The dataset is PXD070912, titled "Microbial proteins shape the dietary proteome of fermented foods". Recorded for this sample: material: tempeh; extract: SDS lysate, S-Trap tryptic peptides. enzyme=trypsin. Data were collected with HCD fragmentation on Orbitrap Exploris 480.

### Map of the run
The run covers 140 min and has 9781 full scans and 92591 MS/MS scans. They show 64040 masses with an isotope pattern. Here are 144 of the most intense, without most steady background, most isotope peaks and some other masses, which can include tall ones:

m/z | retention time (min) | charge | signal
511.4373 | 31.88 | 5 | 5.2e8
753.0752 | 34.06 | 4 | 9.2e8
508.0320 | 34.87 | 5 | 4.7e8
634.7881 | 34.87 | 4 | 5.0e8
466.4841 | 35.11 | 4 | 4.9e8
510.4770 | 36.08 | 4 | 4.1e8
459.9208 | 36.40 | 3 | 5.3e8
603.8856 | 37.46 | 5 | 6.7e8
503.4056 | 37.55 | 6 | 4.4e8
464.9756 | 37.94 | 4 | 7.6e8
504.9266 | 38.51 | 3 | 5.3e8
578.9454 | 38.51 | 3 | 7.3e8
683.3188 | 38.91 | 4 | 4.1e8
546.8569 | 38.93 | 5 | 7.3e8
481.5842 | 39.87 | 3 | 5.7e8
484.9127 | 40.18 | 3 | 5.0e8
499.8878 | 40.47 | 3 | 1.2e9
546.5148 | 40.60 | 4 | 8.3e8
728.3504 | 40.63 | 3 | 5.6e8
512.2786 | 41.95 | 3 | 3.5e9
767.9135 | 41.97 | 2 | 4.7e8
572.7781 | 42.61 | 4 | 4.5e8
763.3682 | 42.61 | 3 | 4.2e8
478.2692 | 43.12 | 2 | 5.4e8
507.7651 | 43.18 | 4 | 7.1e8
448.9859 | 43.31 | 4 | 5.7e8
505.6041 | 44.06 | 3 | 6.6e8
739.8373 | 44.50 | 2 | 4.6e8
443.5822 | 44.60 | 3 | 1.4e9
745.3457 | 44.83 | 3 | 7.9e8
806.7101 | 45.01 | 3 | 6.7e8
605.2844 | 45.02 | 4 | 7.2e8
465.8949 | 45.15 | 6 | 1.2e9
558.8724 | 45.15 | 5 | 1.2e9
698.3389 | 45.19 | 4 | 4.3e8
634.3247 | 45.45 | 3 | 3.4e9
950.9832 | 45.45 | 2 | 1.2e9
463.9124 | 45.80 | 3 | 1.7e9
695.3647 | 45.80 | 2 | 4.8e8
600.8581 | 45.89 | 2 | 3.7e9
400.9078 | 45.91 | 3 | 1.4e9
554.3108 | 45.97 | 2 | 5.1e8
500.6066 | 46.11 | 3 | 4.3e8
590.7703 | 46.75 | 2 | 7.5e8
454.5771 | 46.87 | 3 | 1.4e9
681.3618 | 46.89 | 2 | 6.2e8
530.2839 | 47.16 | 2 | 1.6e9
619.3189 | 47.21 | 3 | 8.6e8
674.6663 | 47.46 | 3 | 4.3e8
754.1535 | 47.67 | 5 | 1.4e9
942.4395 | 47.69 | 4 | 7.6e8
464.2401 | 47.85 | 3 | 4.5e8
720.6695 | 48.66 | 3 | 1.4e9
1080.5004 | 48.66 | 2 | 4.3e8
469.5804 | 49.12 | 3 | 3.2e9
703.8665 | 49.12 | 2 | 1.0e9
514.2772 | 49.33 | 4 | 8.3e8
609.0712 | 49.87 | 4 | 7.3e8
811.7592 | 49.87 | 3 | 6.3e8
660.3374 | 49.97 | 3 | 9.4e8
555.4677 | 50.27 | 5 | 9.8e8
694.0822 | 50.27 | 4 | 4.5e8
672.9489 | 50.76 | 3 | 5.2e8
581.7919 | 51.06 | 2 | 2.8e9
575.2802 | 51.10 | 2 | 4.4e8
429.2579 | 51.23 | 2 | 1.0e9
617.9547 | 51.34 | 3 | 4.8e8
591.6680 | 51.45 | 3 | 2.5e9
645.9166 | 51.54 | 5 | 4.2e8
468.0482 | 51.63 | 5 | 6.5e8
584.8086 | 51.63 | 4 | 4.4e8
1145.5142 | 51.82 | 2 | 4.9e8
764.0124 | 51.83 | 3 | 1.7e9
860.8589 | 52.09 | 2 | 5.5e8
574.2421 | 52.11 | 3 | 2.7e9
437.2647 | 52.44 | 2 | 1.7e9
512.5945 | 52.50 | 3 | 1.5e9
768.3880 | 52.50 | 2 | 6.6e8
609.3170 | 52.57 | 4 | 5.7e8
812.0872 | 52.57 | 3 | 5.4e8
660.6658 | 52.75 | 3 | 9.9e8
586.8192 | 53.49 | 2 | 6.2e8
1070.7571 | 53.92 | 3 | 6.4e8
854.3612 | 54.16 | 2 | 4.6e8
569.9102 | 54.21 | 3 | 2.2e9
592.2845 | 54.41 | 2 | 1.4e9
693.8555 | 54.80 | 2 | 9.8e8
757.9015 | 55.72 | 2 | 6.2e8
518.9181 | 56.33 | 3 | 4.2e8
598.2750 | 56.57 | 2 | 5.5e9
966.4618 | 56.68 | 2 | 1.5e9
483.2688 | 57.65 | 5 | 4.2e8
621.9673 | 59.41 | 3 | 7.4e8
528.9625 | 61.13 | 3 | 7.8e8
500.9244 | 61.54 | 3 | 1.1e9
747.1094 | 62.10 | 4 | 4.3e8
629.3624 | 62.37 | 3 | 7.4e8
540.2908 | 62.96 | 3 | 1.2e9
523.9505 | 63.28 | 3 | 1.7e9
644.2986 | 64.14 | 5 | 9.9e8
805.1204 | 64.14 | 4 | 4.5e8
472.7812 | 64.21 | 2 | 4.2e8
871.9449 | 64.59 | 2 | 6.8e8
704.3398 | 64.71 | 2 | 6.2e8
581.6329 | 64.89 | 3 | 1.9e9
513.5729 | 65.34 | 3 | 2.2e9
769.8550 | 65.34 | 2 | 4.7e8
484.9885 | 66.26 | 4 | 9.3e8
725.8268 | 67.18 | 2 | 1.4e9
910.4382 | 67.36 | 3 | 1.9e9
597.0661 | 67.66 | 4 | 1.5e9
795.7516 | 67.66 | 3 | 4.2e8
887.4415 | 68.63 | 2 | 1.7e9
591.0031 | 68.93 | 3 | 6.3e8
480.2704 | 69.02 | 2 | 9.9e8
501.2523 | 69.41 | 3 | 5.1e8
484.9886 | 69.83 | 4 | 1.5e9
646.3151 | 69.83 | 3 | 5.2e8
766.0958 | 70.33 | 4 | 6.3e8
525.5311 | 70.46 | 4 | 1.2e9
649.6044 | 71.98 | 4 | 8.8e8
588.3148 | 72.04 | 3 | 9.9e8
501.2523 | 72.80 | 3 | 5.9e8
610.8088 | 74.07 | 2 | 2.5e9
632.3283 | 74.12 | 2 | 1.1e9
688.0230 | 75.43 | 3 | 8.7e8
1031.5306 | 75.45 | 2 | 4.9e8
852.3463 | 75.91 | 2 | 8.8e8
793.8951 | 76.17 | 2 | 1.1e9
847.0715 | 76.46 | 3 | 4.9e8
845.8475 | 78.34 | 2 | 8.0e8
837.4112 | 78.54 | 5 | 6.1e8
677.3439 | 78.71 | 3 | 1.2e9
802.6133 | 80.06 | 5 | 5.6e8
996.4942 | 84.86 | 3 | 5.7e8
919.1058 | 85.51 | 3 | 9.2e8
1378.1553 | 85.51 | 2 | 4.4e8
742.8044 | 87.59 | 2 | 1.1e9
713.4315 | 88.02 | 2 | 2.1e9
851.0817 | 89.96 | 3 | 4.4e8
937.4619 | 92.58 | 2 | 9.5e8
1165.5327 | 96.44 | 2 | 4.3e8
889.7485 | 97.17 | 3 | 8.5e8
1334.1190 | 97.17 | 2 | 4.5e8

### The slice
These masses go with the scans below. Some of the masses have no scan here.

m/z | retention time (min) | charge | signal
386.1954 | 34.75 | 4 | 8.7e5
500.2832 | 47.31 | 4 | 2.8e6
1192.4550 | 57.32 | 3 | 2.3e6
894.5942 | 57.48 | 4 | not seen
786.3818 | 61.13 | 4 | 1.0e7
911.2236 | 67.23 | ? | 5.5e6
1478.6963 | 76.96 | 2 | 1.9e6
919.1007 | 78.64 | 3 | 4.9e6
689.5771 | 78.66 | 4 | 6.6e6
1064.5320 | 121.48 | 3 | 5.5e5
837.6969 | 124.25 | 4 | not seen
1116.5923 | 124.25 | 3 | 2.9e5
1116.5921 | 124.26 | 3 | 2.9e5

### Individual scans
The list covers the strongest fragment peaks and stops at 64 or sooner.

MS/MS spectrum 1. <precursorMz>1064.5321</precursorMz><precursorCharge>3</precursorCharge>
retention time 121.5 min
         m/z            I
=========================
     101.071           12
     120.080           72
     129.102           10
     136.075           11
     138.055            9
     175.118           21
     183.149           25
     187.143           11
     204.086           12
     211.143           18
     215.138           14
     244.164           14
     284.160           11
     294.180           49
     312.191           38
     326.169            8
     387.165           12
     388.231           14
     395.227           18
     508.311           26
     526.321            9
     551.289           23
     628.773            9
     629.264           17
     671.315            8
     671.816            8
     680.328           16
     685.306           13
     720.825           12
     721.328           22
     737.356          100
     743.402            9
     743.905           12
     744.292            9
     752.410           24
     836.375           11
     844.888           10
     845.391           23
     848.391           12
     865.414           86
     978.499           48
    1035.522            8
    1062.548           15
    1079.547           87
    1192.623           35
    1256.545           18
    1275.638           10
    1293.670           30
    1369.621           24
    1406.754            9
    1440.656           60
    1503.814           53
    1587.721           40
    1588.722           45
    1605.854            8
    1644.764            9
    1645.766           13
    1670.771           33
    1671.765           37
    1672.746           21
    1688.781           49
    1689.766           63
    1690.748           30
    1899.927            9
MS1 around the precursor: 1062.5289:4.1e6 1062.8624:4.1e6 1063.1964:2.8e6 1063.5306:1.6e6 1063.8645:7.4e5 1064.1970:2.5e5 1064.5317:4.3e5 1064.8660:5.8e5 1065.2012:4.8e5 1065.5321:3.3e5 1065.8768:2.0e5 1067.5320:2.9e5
Annotation: 175.118: y1, 388.231: y3, 551.289: y4, 680.328: y5, 737.356: y6, 865.414: y7, 978.499: y8, 1079.547: y9, 1192.623: y10, 1293.670: y11, 1406.754: y12, 1503.814: y13, 752.410: y13++, 387.165: b3, 629.264: b5, 744.292: b6, 1256.545: b10, 628.773: b10++, 1369.621: b11, 685.306: b11++, 1440.656: b12, 720.825: b12++, 1587.721: b13, 1688.781: b14, 844.888: b14++, 848.391: y7-NH3, 743.402: y13-H2O++, 743.905: y13-NH3++, 1670.771: b14-H2O, 1671.765: b14-NH3, 836.375: b14-NH3++, 183.149: PL-CO internal, 187.143: LT-CO internal, 211.143: PL internal, 215.138: LT internal, 294.180: TPL-H2O internal, 312.191: TPL internal, 526.321: PLTIT internal, 101.071: imm(Q), 120.080: imm(F), 136.075: imm(Y), 1588.722: b13 M+1
Best hit: [Gln->pyro-Glu]-QFQNQDIFHDLAFTPLTITLQGEYNVR
Certainty: very strong, 99%

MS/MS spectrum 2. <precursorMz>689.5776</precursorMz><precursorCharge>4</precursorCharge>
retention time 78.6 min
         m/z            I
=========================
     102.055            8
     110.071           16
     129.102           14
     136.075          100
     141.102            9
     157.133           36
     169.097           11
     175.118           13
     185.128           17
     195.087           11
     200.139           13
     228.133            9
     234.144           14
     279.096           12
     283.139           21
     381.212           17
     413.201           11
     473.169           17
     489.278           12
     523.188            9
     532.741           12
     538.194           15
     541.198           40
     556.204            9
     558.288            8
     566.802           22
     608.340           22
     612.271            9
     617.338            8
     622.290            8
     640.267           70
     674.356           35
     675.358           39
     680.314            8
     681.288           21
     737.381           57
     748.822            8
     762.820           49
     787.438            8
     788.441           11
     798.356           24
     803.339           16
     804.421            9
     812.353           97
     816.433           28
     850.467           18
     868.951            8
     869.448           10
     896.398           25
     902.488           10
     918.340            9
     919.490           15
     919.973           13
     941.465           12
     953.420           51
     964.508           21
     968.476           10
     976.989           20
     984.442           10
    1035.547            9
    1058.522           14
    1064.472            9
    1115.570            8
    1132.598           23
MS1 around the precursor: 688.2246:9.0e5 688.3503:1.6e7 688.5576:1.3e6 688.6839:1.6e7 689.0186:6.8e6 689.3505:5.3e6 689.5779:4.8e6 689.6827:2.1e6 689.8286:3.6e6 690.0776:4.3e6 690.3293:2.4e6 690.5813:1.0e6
Annotation: 234.144: y2, 381.212: y3, 608.340: y5, 737.381: y6, 850.467: y7, 964.508: y8, 1035.547: y9, 1132.598: y10, 566.802: y10++, 868.951: y15++, 976.989: y17++, 1058.522: y18++, 195.087: b2, 541.198: b6, 640.267: b7, 681.288: b13++, 762.820: b14++, 812.353: b15++, 896.398: b17++, 953.420: b18++, 129.102: y1-H2O, 1115.570: y10-NH3, 558.288: y10-NH3++, 968.476: y17-NH3++, 523.188: b6-H2O, 612.271: a7, 141.102: PA-CO internal, 169.097: PA internal, 200.139: NI-CO internal, 228.133: NI internal, 279.096: YD internal, 283.139: PAN internal, 102.055: imm(E), 110.071: imm(H), 136.075: imm(Y), 869.448: y15++ M+1
Best hit: HGSDSGVYDTEGRYVPANIENIFSK
Certainty: very strong, 99%

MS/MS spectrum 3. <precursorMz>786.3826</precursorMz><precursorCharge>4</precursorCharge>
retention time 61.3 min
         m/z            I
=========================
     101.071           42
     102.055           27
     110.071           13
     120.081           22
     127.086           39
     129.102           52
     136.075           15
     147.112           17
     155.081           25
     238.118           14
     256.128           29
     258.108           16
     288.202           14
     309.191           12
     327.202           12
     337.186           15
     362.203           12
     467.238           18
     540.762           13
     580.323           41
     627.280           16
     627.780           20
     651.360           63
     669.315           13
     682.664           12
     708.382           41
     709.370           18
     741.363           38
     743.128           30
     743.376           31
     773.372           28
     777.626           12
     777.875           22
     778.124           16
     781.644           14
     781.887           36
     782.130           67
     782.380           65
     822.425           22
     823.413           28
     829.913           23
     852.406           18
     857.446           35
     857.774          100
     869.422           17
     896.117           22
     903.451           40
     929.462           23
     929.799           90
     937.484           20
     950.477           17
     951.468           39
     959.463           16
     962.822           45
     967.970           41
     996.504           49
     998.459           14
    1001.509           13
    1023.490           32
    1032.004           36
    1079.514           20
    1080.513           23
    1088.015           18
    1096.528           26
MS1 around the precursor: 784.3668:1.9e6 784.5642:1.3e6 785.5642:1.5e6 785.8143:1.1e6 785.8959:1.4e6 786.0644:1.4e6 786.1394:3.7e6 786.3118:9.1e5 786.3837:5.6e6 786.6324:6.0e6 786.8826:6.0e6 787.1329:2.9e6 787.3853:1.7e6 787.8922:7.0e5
Annotation: 147.112: y1, 362.203: y3, 741.363: y7, 869.422: y8, 998.459: y9, 773.372: y13++, 829.913: y14++, 903.451: y15++, 967.970: y16++, 1032.004: y17++, 1096.528: y18++, 467.238: b3, 580.323: b4, 651.360: b5, 708.382: b6, 823.413: b7, 951.468: b8, 1080.513: b9, 540.762: b9++, 669.315: b11++, 129.102: y1-H2O, 852.406: y8-NH3, 959.463: y16-NH3++, 1023.490: y17-NH3++, 1088.015: y18-NH3++, 781.887: parent-H2O++++, 782.130: parent-NH3++++, 258.108: QE internal, 101.071: imm(Q), 102.055: imm(E), 110.071: imm(H), 120.081: imm(F), 136.075: imm(Y), 782.380: parent-NH3++++ M+1
Best hit: RFYLAGN[Deamidated]QEQEFLKYQQEQGGHQSQK
Certainty: weak, 50%
Could also be: RFYLAGNQ[Deamidated]EQEFLKYQQEQGGHQSQK - very weak, 35%; RFYLAGNQEQEFLKYQQEQGGHQSQK selected as M+1 - very weak, 10%

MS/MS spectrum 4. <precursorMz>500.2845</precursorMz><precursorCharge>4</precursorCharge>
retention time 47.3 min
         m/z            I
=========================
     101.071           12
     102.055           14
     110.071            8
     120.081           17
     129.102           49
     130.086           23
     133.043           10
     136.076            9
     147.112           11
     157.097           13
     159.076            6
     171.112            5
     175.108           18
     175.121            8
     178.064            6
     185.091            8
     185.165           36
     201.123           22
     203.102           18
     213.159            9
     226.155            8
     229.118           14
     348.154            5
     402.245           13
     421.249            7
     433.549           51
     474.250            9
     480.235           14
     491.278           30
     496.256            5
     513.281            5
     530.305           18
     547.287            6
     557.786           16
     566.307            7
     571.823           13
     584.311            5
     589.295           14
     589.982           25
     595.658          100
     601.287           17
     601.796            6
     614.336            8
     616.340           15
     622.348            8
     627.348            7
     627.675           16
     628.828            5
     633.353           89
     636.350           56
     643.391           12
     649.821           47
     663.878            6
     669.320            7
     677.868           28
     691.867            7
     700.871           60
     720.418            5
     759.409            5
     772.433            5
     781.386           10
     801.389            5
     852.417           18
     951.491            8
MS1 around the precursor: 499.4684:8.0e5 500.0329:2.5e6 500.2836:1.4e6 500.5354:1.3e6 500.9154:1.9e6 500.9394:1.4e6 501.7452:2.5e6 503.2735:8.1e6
Annotation: 175.121: y1, 402.245: y3, 530.305: y4, 643.391: y5, 595.658: y14+++, 633.353: y15+++, 213.159: b2, 677.868: b11++, 513.281: y4-NH3, 185.165: a2, 101.071: imm(Q), 120.081: imm(F)
Best hit: VLQRFNQRSPQLQNLR selected as M+1
Certainty: moderate, 80%
Could also be: something else - very weak, 20%

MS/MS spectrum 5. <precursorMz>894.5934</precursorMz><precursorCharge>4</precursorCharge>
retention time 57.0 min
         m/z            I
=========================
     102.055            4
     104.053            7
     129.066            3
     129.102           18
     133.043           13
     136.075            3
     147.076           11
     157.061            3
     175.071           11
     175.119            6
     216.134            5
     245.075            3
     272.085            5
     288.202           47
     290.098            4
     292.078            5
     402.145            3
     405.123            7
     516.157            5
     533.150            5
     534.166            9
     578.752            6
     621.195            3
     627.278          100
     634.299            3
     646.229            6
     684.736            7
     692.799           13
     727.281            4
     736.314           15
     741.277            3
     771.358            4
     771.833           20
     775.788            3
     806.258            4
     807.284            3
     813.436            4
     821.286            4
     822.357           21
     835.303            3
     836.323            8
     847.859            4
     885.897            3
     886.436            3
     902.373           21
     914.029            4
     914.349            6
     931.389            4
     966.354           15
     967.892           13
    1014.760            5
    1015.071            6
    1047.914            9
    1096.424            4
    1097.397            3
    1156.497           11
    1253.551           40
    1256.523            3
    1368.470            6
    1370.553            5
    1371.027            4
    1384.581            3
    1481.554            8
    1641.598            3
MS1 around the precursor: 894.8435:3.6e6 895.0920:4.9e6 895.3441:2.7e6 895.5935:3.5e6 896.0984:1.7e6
Annotation: 175.119: y1, 288.202: y2, 634.299: y5, 771.358: y6, 931.389: y7, 1156.497: y9, 578.752: y9++, 1253.551: y10, 627.278: y10++, 1384.581: y11, 692.799: y11++, 736.314: y12++, 771.833: y13++, 822.357: y14++, 902.373: y15++, 967.892: y16++, 1047.914: y17++, 175.071: b2, 290.098: b3, 405.123: b4, 534.166: b5, 621.195: b6, 836.323: b8, 1368.470: b12, 684.736: b12++, 1481.554: b13, 741.277: b13++, 821.286: b14++, 157.061: b2-H2O, 272.085: b3-H2O, 516.157: b5-H2O, 147.076: a2, 216.134: SK internal, 245.075: DE internal, 292.078: C[Carbamidomethyl]M internal, 533.150: PC[Carbamidomethyl]C[Carbamidomethyl]D internal, 646.229: PC[Carbamidomethyl]C[Carbamidomethyl]DL internal, 806.258: PC[Carbamidomethyl]C[Carbamidomethyl]DLC[Carbamidomethyl] internal, 102.055: imm(E), 104.053: imm(M), 133.043: imm(C(cam))
Best hit: SSDDESSKPC[Carbamidomethyl]C[Carbamidomethyl]DLC[Carbamidomethyl]MC[Carbamidomethyl]TASMPPQC[Carbamidomethyl]HC[Carbamidomethyl]ADIR
Certainty: very strong, 99%

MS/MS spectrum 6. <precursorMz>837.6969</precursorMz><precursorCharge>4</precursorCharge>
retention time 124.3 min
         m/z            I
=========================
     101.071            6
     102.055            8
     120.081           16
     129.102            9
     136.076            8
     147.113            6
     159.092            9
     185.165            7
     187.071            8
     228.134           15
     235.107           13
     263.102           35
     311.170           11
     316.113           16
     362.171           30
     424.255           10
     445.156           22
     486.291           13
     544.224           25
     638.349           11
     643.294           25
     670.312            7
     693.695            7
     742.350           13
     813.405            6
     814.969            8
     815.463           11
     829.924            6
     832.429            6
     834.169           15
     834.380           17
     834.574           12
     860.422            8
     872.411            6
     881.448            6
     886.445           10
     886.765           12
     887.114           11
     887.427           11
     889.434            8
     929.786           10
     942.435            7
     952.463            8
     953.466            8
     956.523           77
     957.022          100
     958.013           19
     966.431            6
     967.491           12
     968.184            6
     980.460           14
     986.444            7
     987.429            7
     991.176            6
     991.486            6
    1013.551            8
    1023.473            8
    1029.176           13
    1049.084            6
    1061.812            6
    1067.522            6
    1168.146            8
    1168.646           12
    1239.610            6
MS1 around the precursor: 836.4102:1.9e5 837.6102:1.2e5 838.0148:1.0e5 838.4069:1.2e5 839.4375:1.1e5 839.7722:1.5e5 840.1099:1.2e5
Annotation: 147.113: y1, 814.969: y14++, 956.523: y17++, 1168.146: y22++, 187.071: b2, 316.113: b3, 445.156: b4, 544.224: b5, 643.294: b6, 813.405: b8, 129.102: y1-H2O, 102.055: a1, 311.170: PAAA internal, 424.255: PAAAI internal, 101.071: imm(Q), 815.463: y14++ M+1, 957.022: y17++ M+1, 1168.646: y22++ M+1
Best hit: [Acetyl]-SGEEVVVAAEPAAAIPGEPMDIMTALQLVLRK
Certainty: strong, 90%

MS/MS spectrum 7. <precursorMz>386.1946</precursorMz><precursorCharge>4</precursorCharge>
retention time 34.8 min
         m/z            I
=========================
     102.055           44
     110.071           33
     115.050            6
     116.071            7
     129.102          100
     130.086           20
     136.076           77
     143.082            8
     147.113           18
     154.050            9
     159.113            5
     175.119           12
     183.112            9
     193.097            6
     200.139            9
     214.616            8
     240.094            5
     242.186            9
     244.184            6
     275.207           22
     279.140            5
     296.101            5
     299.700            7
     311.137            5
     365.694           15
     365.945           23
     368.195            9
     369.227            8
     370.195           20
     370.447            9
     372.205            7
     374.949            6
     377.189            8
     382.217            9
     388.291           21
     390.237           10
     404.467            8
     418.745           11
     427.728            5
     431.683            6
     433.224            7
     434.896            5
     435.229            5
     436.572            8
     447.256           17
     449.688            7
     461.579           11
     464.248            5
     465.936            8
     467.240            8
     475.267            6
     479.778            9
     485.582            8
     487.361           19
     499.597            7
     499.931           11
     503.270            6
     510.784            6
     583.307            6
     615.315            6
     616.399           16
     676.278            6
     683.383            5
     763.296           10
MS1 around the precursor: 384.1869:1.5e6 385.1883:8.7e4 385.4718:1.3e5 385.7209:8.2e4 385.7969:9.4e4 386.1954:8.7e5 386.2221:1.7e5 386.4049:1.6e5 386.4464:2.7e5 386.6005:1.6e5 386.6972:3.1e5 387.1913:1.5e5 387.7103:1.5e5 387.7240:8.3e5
Annotation: 147.113: y1, 275.207: y2, 388.291: y3, 487.361: y4, 244.184: y4++, 616.399: y5, 390.237: y6++, 418.745: y7++, 447.256: y8++, 436.572: y11+++, 485.582: y12+++, 763.296: b7, 129.102: y1-H2O, 130.086: y1-NH3, 299.700: y5-H2O++, 503.270: y9-NH3++, 370.195: parent-CH4SO++++, 102.055: imm(E), 136.076: imm(Y), 370.447: parent-CH4SO++++ M+1
Best hit: SM[Oxidation]REEGGYEVIKK
Certainty: very strong, 99%

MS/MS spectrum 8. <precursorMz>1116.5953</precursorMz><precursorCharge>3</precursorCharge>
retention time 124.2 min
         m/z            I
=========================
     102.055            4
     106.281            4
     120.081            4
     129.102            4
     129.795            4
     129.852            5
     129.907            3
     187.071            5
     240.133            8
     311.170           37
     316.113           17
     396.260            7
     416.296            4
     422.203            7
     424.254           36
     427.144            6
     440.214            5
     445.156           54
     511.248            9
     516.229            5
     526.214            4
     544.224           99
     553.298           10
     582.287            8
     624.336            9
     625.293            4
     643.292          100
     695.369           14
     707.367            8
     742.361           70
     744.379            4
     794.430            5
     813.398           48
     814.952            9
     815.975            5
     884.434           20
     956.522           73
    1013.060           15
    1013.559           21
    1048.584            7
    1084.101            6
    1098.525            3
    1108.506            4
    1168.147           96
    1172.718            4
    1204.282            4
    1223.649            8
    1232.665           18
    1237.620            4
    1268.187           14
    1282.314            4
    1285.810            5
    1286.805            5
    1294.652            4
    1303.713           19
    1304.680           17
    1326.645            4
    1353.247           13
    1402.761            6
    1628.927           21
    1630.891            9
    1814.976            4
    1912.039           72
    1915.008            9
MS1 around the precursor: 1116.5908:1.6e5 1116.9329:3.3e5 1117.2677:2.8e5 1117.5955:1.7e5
The same neutral mass as scan 6, in a different charge state and at about the same time. Recurring here: scan 6's b2, b3, b4, b5, b6, b8, y17++ and y22++.
Annotation: 416.296: y3, 1172.718: y10, 1285.810: y11, 1628.927: y14, 1814.976: y16, 1912.039: y17, 956.522: y17++, 1013.060: y18++, 1048.584: y19++, 1084.101: y20++, 1168.147: y22++, 1232.665: y23++, 1268.187: y24++, 1303.713: y25++, 1353.247: y26++, 1402.761: y27++, 187.071: b2, 316.113: b3, 445.156: b4, 544.224: b5, 643.292: b6, 742.361: b7, 813.398: b8, 884.434: b9, 129.102: y1-H2O, 427.144: b4-H2O, 526.214: b5-H2O, 102.055: a1, 516.229: a5, 240.133: PAA internal, 311.170: PAAA internal, 424.254: PAAAI internal, 1013.559: y18++ M+1, 1286.805: y11 M+1
Best hit: [Acetyl]-SGEEVVVAAEPAAAIPGEPMDIMTALQLVLRK
Certainty: very strong, 99%

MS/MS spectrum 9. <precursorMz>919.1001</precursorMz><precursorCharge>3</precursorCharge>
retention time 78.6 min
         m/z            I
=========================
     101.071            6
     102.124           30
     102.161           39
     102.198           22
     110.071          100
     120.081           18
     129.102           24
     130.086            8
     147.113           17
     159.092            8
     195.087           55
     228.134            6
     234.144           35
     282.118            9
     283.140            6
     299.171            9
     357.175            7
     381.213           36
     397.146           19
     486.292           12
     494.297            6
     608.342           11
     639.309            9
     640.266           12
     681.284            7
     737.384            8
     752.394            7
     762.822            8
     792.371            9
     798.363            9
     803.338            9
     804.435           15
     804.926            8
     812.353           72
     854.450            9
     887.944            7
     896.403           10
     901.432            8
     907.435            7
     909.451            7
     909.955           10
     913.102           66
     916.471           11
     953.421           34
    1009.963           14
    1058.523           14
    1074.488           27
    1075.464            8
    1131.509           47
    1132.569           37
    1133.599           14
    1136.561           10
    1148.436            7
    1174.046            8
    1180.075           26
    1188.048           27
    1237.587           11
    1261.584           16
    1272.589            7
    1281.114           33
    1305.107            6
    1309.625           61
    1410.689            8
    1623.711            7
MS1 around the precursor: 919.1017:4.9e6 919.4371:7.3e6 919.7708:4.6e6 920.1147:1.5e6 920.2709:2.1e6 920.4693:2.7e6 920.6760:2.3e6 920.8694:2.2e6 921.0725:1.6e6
Same neutral mass as scan 2, at another charge and at about the same time. The peaks in common include that scan's b15++, b17++, b18++, y2, y3, y5, y6 and y18++.
Annotation: 147.113: y1, 234.144: y2, 381.213: y3, 494.297: y4, 608.342: y5, 737.384: y6, 804.435: y14++, 1058.523: y18++, 1136.561: y20++, 1180.075: y21++, 1237.587: y22++, 1281.114: y23++, 1309.625: y24++, 195.087: b2, 282.118: b3, 397.146: b4, 640.266: b7, 803.338: b8, 1148.436: b11, 681.284: b13++, 762.822: b14++, 1623.711: b15, 812.353: b15++, 896.403: b17++, 953.421: b18++, 1009.963: b19++, 1074.488: b20++, 1131.509: b21++, 1188.048: b22++, 1261.584: b23++, 1305.107: b24++, 129.102: y1-H2O, 130.086: y1-NH3, 1272.589: y23-NH3++, 913.102: parent-H2O+++, 228.134: NI internal, 283.140: PAN internal, 299.171: ANI internal, 357.175: NIE internal, 639.309: PANIEN internal, 110.071: imm(H), 120.081: imm(F)
Best hit: HGSDSGVYDTEGRYVPANIENIFSK
Certainty: very strong, 99%

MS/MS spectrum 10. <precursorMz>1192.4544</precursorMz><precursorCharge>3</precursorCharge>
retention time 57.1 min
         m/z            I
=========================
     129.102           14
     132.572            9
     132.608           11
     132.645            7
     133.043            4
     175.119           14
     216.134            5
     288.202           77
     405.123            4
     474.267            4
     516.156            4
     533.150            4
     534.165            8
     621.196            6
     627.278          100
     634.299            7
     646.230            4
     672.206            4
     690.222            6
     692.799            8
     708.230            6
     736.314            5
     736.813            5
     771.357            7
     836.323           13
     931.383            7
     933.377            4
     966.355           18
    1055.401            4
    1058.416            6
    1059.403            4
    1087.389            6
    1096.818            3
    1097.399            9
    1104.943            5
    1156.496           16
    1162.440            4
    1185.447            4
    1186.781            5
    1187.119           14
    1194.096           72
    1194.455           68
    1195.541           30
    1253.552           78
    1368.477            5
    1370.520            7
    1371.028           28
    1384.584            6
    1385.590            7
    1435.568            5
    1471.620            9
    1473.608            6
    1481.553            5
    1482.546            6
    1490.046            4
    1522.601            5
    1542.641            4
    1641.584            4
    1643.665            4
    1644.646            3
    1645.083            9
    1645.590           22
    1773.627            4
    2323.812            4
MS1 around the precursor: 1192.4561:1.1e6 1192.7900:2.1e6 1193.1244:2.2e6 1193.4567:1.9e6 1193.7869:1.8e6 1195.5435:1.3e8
The same neutral mass as scan 5, in a different charge state and at about the same time. The peaks in common include scan 5's y6, y7, y9, y10, y10++, y11, y11++ and y12++.
Annotation: 175.119: y1, 288.202: y2, 474.267: y4, 634.299: y5, 771.357: y6, 931.383: y7, 1156.496: y9, 1253.552: y10, 627.278: y10++, 1384.584: y11, 692.799: y11++, 1471.620: y12, 736.314: y12++, 1542.641: y13, 1370.520: y22++, 405.123: b4, 534.165: b5, 621.196: b6, 708.230: b7, 836.323: b8, 933.377: b9, 1368.477: b12, 1481.553: b13, 1641.584: b14, 516.156: b5-H2O, 690.222: b7-H2O, 1087.389: b19-H2O++, 1186.781: parent-NH3+++, 216.134: SK internal, 533.150: PC[Carbamidomethyl]C[Carbamidomethyl]D internal, 646.230: PC[Carbamidomethyl]C[Carbamidomethyl]DL internal, 133.043: imm(C(cam)), 736.813: y12++ M+1, 1187.119: parent-NH3+++ M+1, 1385.590: y11 M+1, 1482.546: b13 M+1
Best hit: SSDDESSKPC[Carbamidomethyl]C[Carbamidomethyl]DLC[Carbamidomethyl]MC[Carbamidomethyl]TASMPPQC[Carbamidomethyl]HC[Carbamidomethyl]ADIR
Certainty: very strong, 99%

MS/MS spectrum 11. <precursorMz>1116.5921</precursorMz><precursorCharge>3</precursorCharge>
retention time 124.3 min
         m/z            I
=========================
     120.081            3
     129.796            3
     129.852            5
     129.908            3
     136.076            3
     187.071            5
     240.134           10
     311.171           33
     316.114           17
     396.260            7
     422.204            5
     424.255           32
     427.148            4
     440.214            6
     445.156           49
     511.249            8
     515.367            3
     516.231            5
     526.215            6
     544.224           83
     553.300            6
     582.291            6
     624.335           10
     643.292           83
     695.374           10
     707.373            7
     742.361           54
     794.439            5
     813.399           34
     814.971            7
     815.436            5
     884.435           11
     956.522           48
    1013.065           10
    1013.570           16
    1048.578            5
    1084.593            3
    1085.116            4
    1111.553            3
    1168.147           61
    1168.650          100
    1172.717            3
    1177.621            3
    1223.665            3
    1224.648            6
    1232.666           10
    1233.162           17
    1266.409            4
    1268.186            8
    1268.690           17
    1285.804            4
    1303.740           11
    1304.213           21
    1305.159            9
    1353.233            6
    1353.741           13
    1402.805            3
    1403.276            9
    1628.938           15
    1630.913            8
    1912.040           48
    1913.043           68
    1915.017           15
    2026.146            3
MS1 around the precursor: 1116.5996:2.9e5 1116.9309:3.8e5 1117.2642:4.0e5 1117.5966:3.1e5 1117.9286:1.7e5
The same neutral mass as scan 6, at another charge and at about the same time. The peaks in common include scan 6's b3, b4, b5, b6, b8, y14++, y17++ and y22++.
Annotation: 515.367: y4, 1172.717: y10, 1285.804: y11, 814.971: y14++, 1912.040: y17, 956.522: y17++, 1013.065: y18++, 1048.578: y19++, 1168.147: y22++, 1232.666: y23++, 1268.186: y24++, 1353.233: y26++, 187.071: b2, 316.114: b3, 445.156: b4, 544.224: b5, 643.292: b6, 742.361: b7, 813.399: b8, 884.435: b9, 1223.665: y23-H2O++, 427.148: b4-H2O, 526.215: b5-H2O, 516.231: a5, 240.134: PAA internal, 311.171: PAAA internal, 424.255: PAAAI internal, 1013.570: y18++ M+1, 1168.650: y22++ M+1, 1233.162: y23++ M+1, 1268.690: y24++ M+1, 1353.741: y26++ M+1, 1913.043: y17 M+1
Best hit: [Acetyl]-SGEEVVVAAEPAAAIPGEPMDIMTALQLVLRK
Certainty: very strong, 99%

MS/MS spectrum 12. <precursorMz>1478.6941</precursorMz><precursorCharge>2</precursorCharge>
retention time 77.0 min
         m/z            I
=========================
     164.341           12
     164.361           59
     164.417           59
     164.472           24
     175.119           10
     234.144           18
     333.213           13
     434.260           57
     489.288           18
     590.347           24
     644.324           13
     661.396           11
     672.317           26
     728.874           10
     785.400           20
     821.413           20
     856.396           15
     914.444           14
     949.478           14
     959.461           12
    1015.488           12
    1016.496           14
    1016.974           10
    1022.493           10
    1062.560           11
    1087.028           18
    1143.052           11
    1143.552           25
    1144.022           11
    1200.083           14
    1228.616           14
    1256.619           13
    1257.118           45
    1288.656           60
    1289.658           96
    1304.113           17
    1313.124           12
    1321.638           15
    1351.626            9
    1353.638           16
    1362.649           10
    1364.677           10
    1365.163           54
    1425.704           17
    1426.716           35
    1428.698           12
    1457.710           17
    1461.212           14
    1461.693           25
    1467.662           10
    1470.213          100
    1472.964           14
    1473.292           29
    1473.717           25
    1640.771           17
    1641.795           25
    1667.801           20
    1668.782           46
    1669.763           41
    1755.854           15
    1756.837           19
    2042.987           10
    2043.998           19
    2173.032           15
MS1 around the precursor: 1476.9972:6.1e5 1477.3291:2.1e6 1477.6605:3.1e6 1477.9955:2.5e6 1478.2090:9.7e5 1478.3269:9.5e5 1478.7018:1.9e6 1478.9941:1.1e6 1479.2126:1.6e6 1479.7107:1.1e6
Annotation: 234.144: y2, 333.213: y3, 434.260: y4, 590.347: y6, 661.396: y7, 821.413: y8, 949.478: y9, 1062.560: y10, 1288.656: y12, 1425.704: y13, 1641.795: y15, 1755.854: y16, 2042.987: y18, 1143.052: y20++, 1256.619: y23++, 672.317: b7, 785.400: b8, 914.444: b9, 1015.488: b10, 1668.782: b15, 1304.113: b24-NH3++, 1353.638: b25-NH3++, 644.324: a7, 1470.213: parent-NH3++, 1016.496: b10 M+1, 1143.552: y20++ M+1, 2043.998: y18 M+1
Best hit: VESEGGLIETWNSQ[Deamidated]HPELQC[Carbamidomethyl]AGVTVSK
Certainty: strong, 95%

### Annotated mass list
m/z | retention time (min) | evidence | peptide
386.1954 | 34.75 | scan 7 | SM[Oxidation]REEGGYEVIKK
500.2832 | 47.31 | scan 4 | VLQRFNQRSPQLQNLR selected as M+1 (uncertain)
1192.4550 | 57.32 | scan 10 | SSDDESSKPC[Carbamidomethyl]C[Carbamidomethyl]DLC[Carbamidomethyl]MC[Carbamidomethyl]TASMPPQC[Carbamidomethyl]HC[Carbamidomethyl]ADIR
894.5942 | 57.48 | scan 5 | SSDDESSKPC[Carbamidomethyl]C[Carbamidomethyl]DLC[Carbamidomethyl]MC[Carbamidomethyl]TASMPPQC[Carbamidomethyl]HC[Carbamidomethyl]ADIR
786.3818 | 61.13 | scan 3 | RFYLAGN[Deamidated]QEQEFLKYQQEQGGHQSQK (modification uncertain)
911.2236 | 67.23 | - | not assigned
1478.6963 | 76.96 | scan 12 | VESEGGLIETWNSQ[Deamidated]HPELQC[Carbamidomethyl]AGVTVSK
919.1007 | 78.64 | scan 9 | HGSDSGVYDTEGRYVPANIENIFSK
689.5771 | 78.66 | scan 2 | HGSDSGVYDTEGRYVPANIENIFSK
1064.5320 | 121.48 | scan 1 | [Gln->pyro-Glu]-QFQNQDIFHDLAFTPLTITLQGEYNVR
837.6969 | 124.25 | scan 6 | [Acetyl]-SGEEVVVAAEPAAAIPGEPMDIMTALQLVLRK
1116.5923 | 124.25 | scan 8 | [Acetyl]-SGEEVVVAAEPAAAIPGEPMDIMTALQLVLRK
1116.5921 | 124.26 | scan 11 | [Acetyl]-SGEEVVVAAEPAAAIPGEPMDIMTALQLVLRK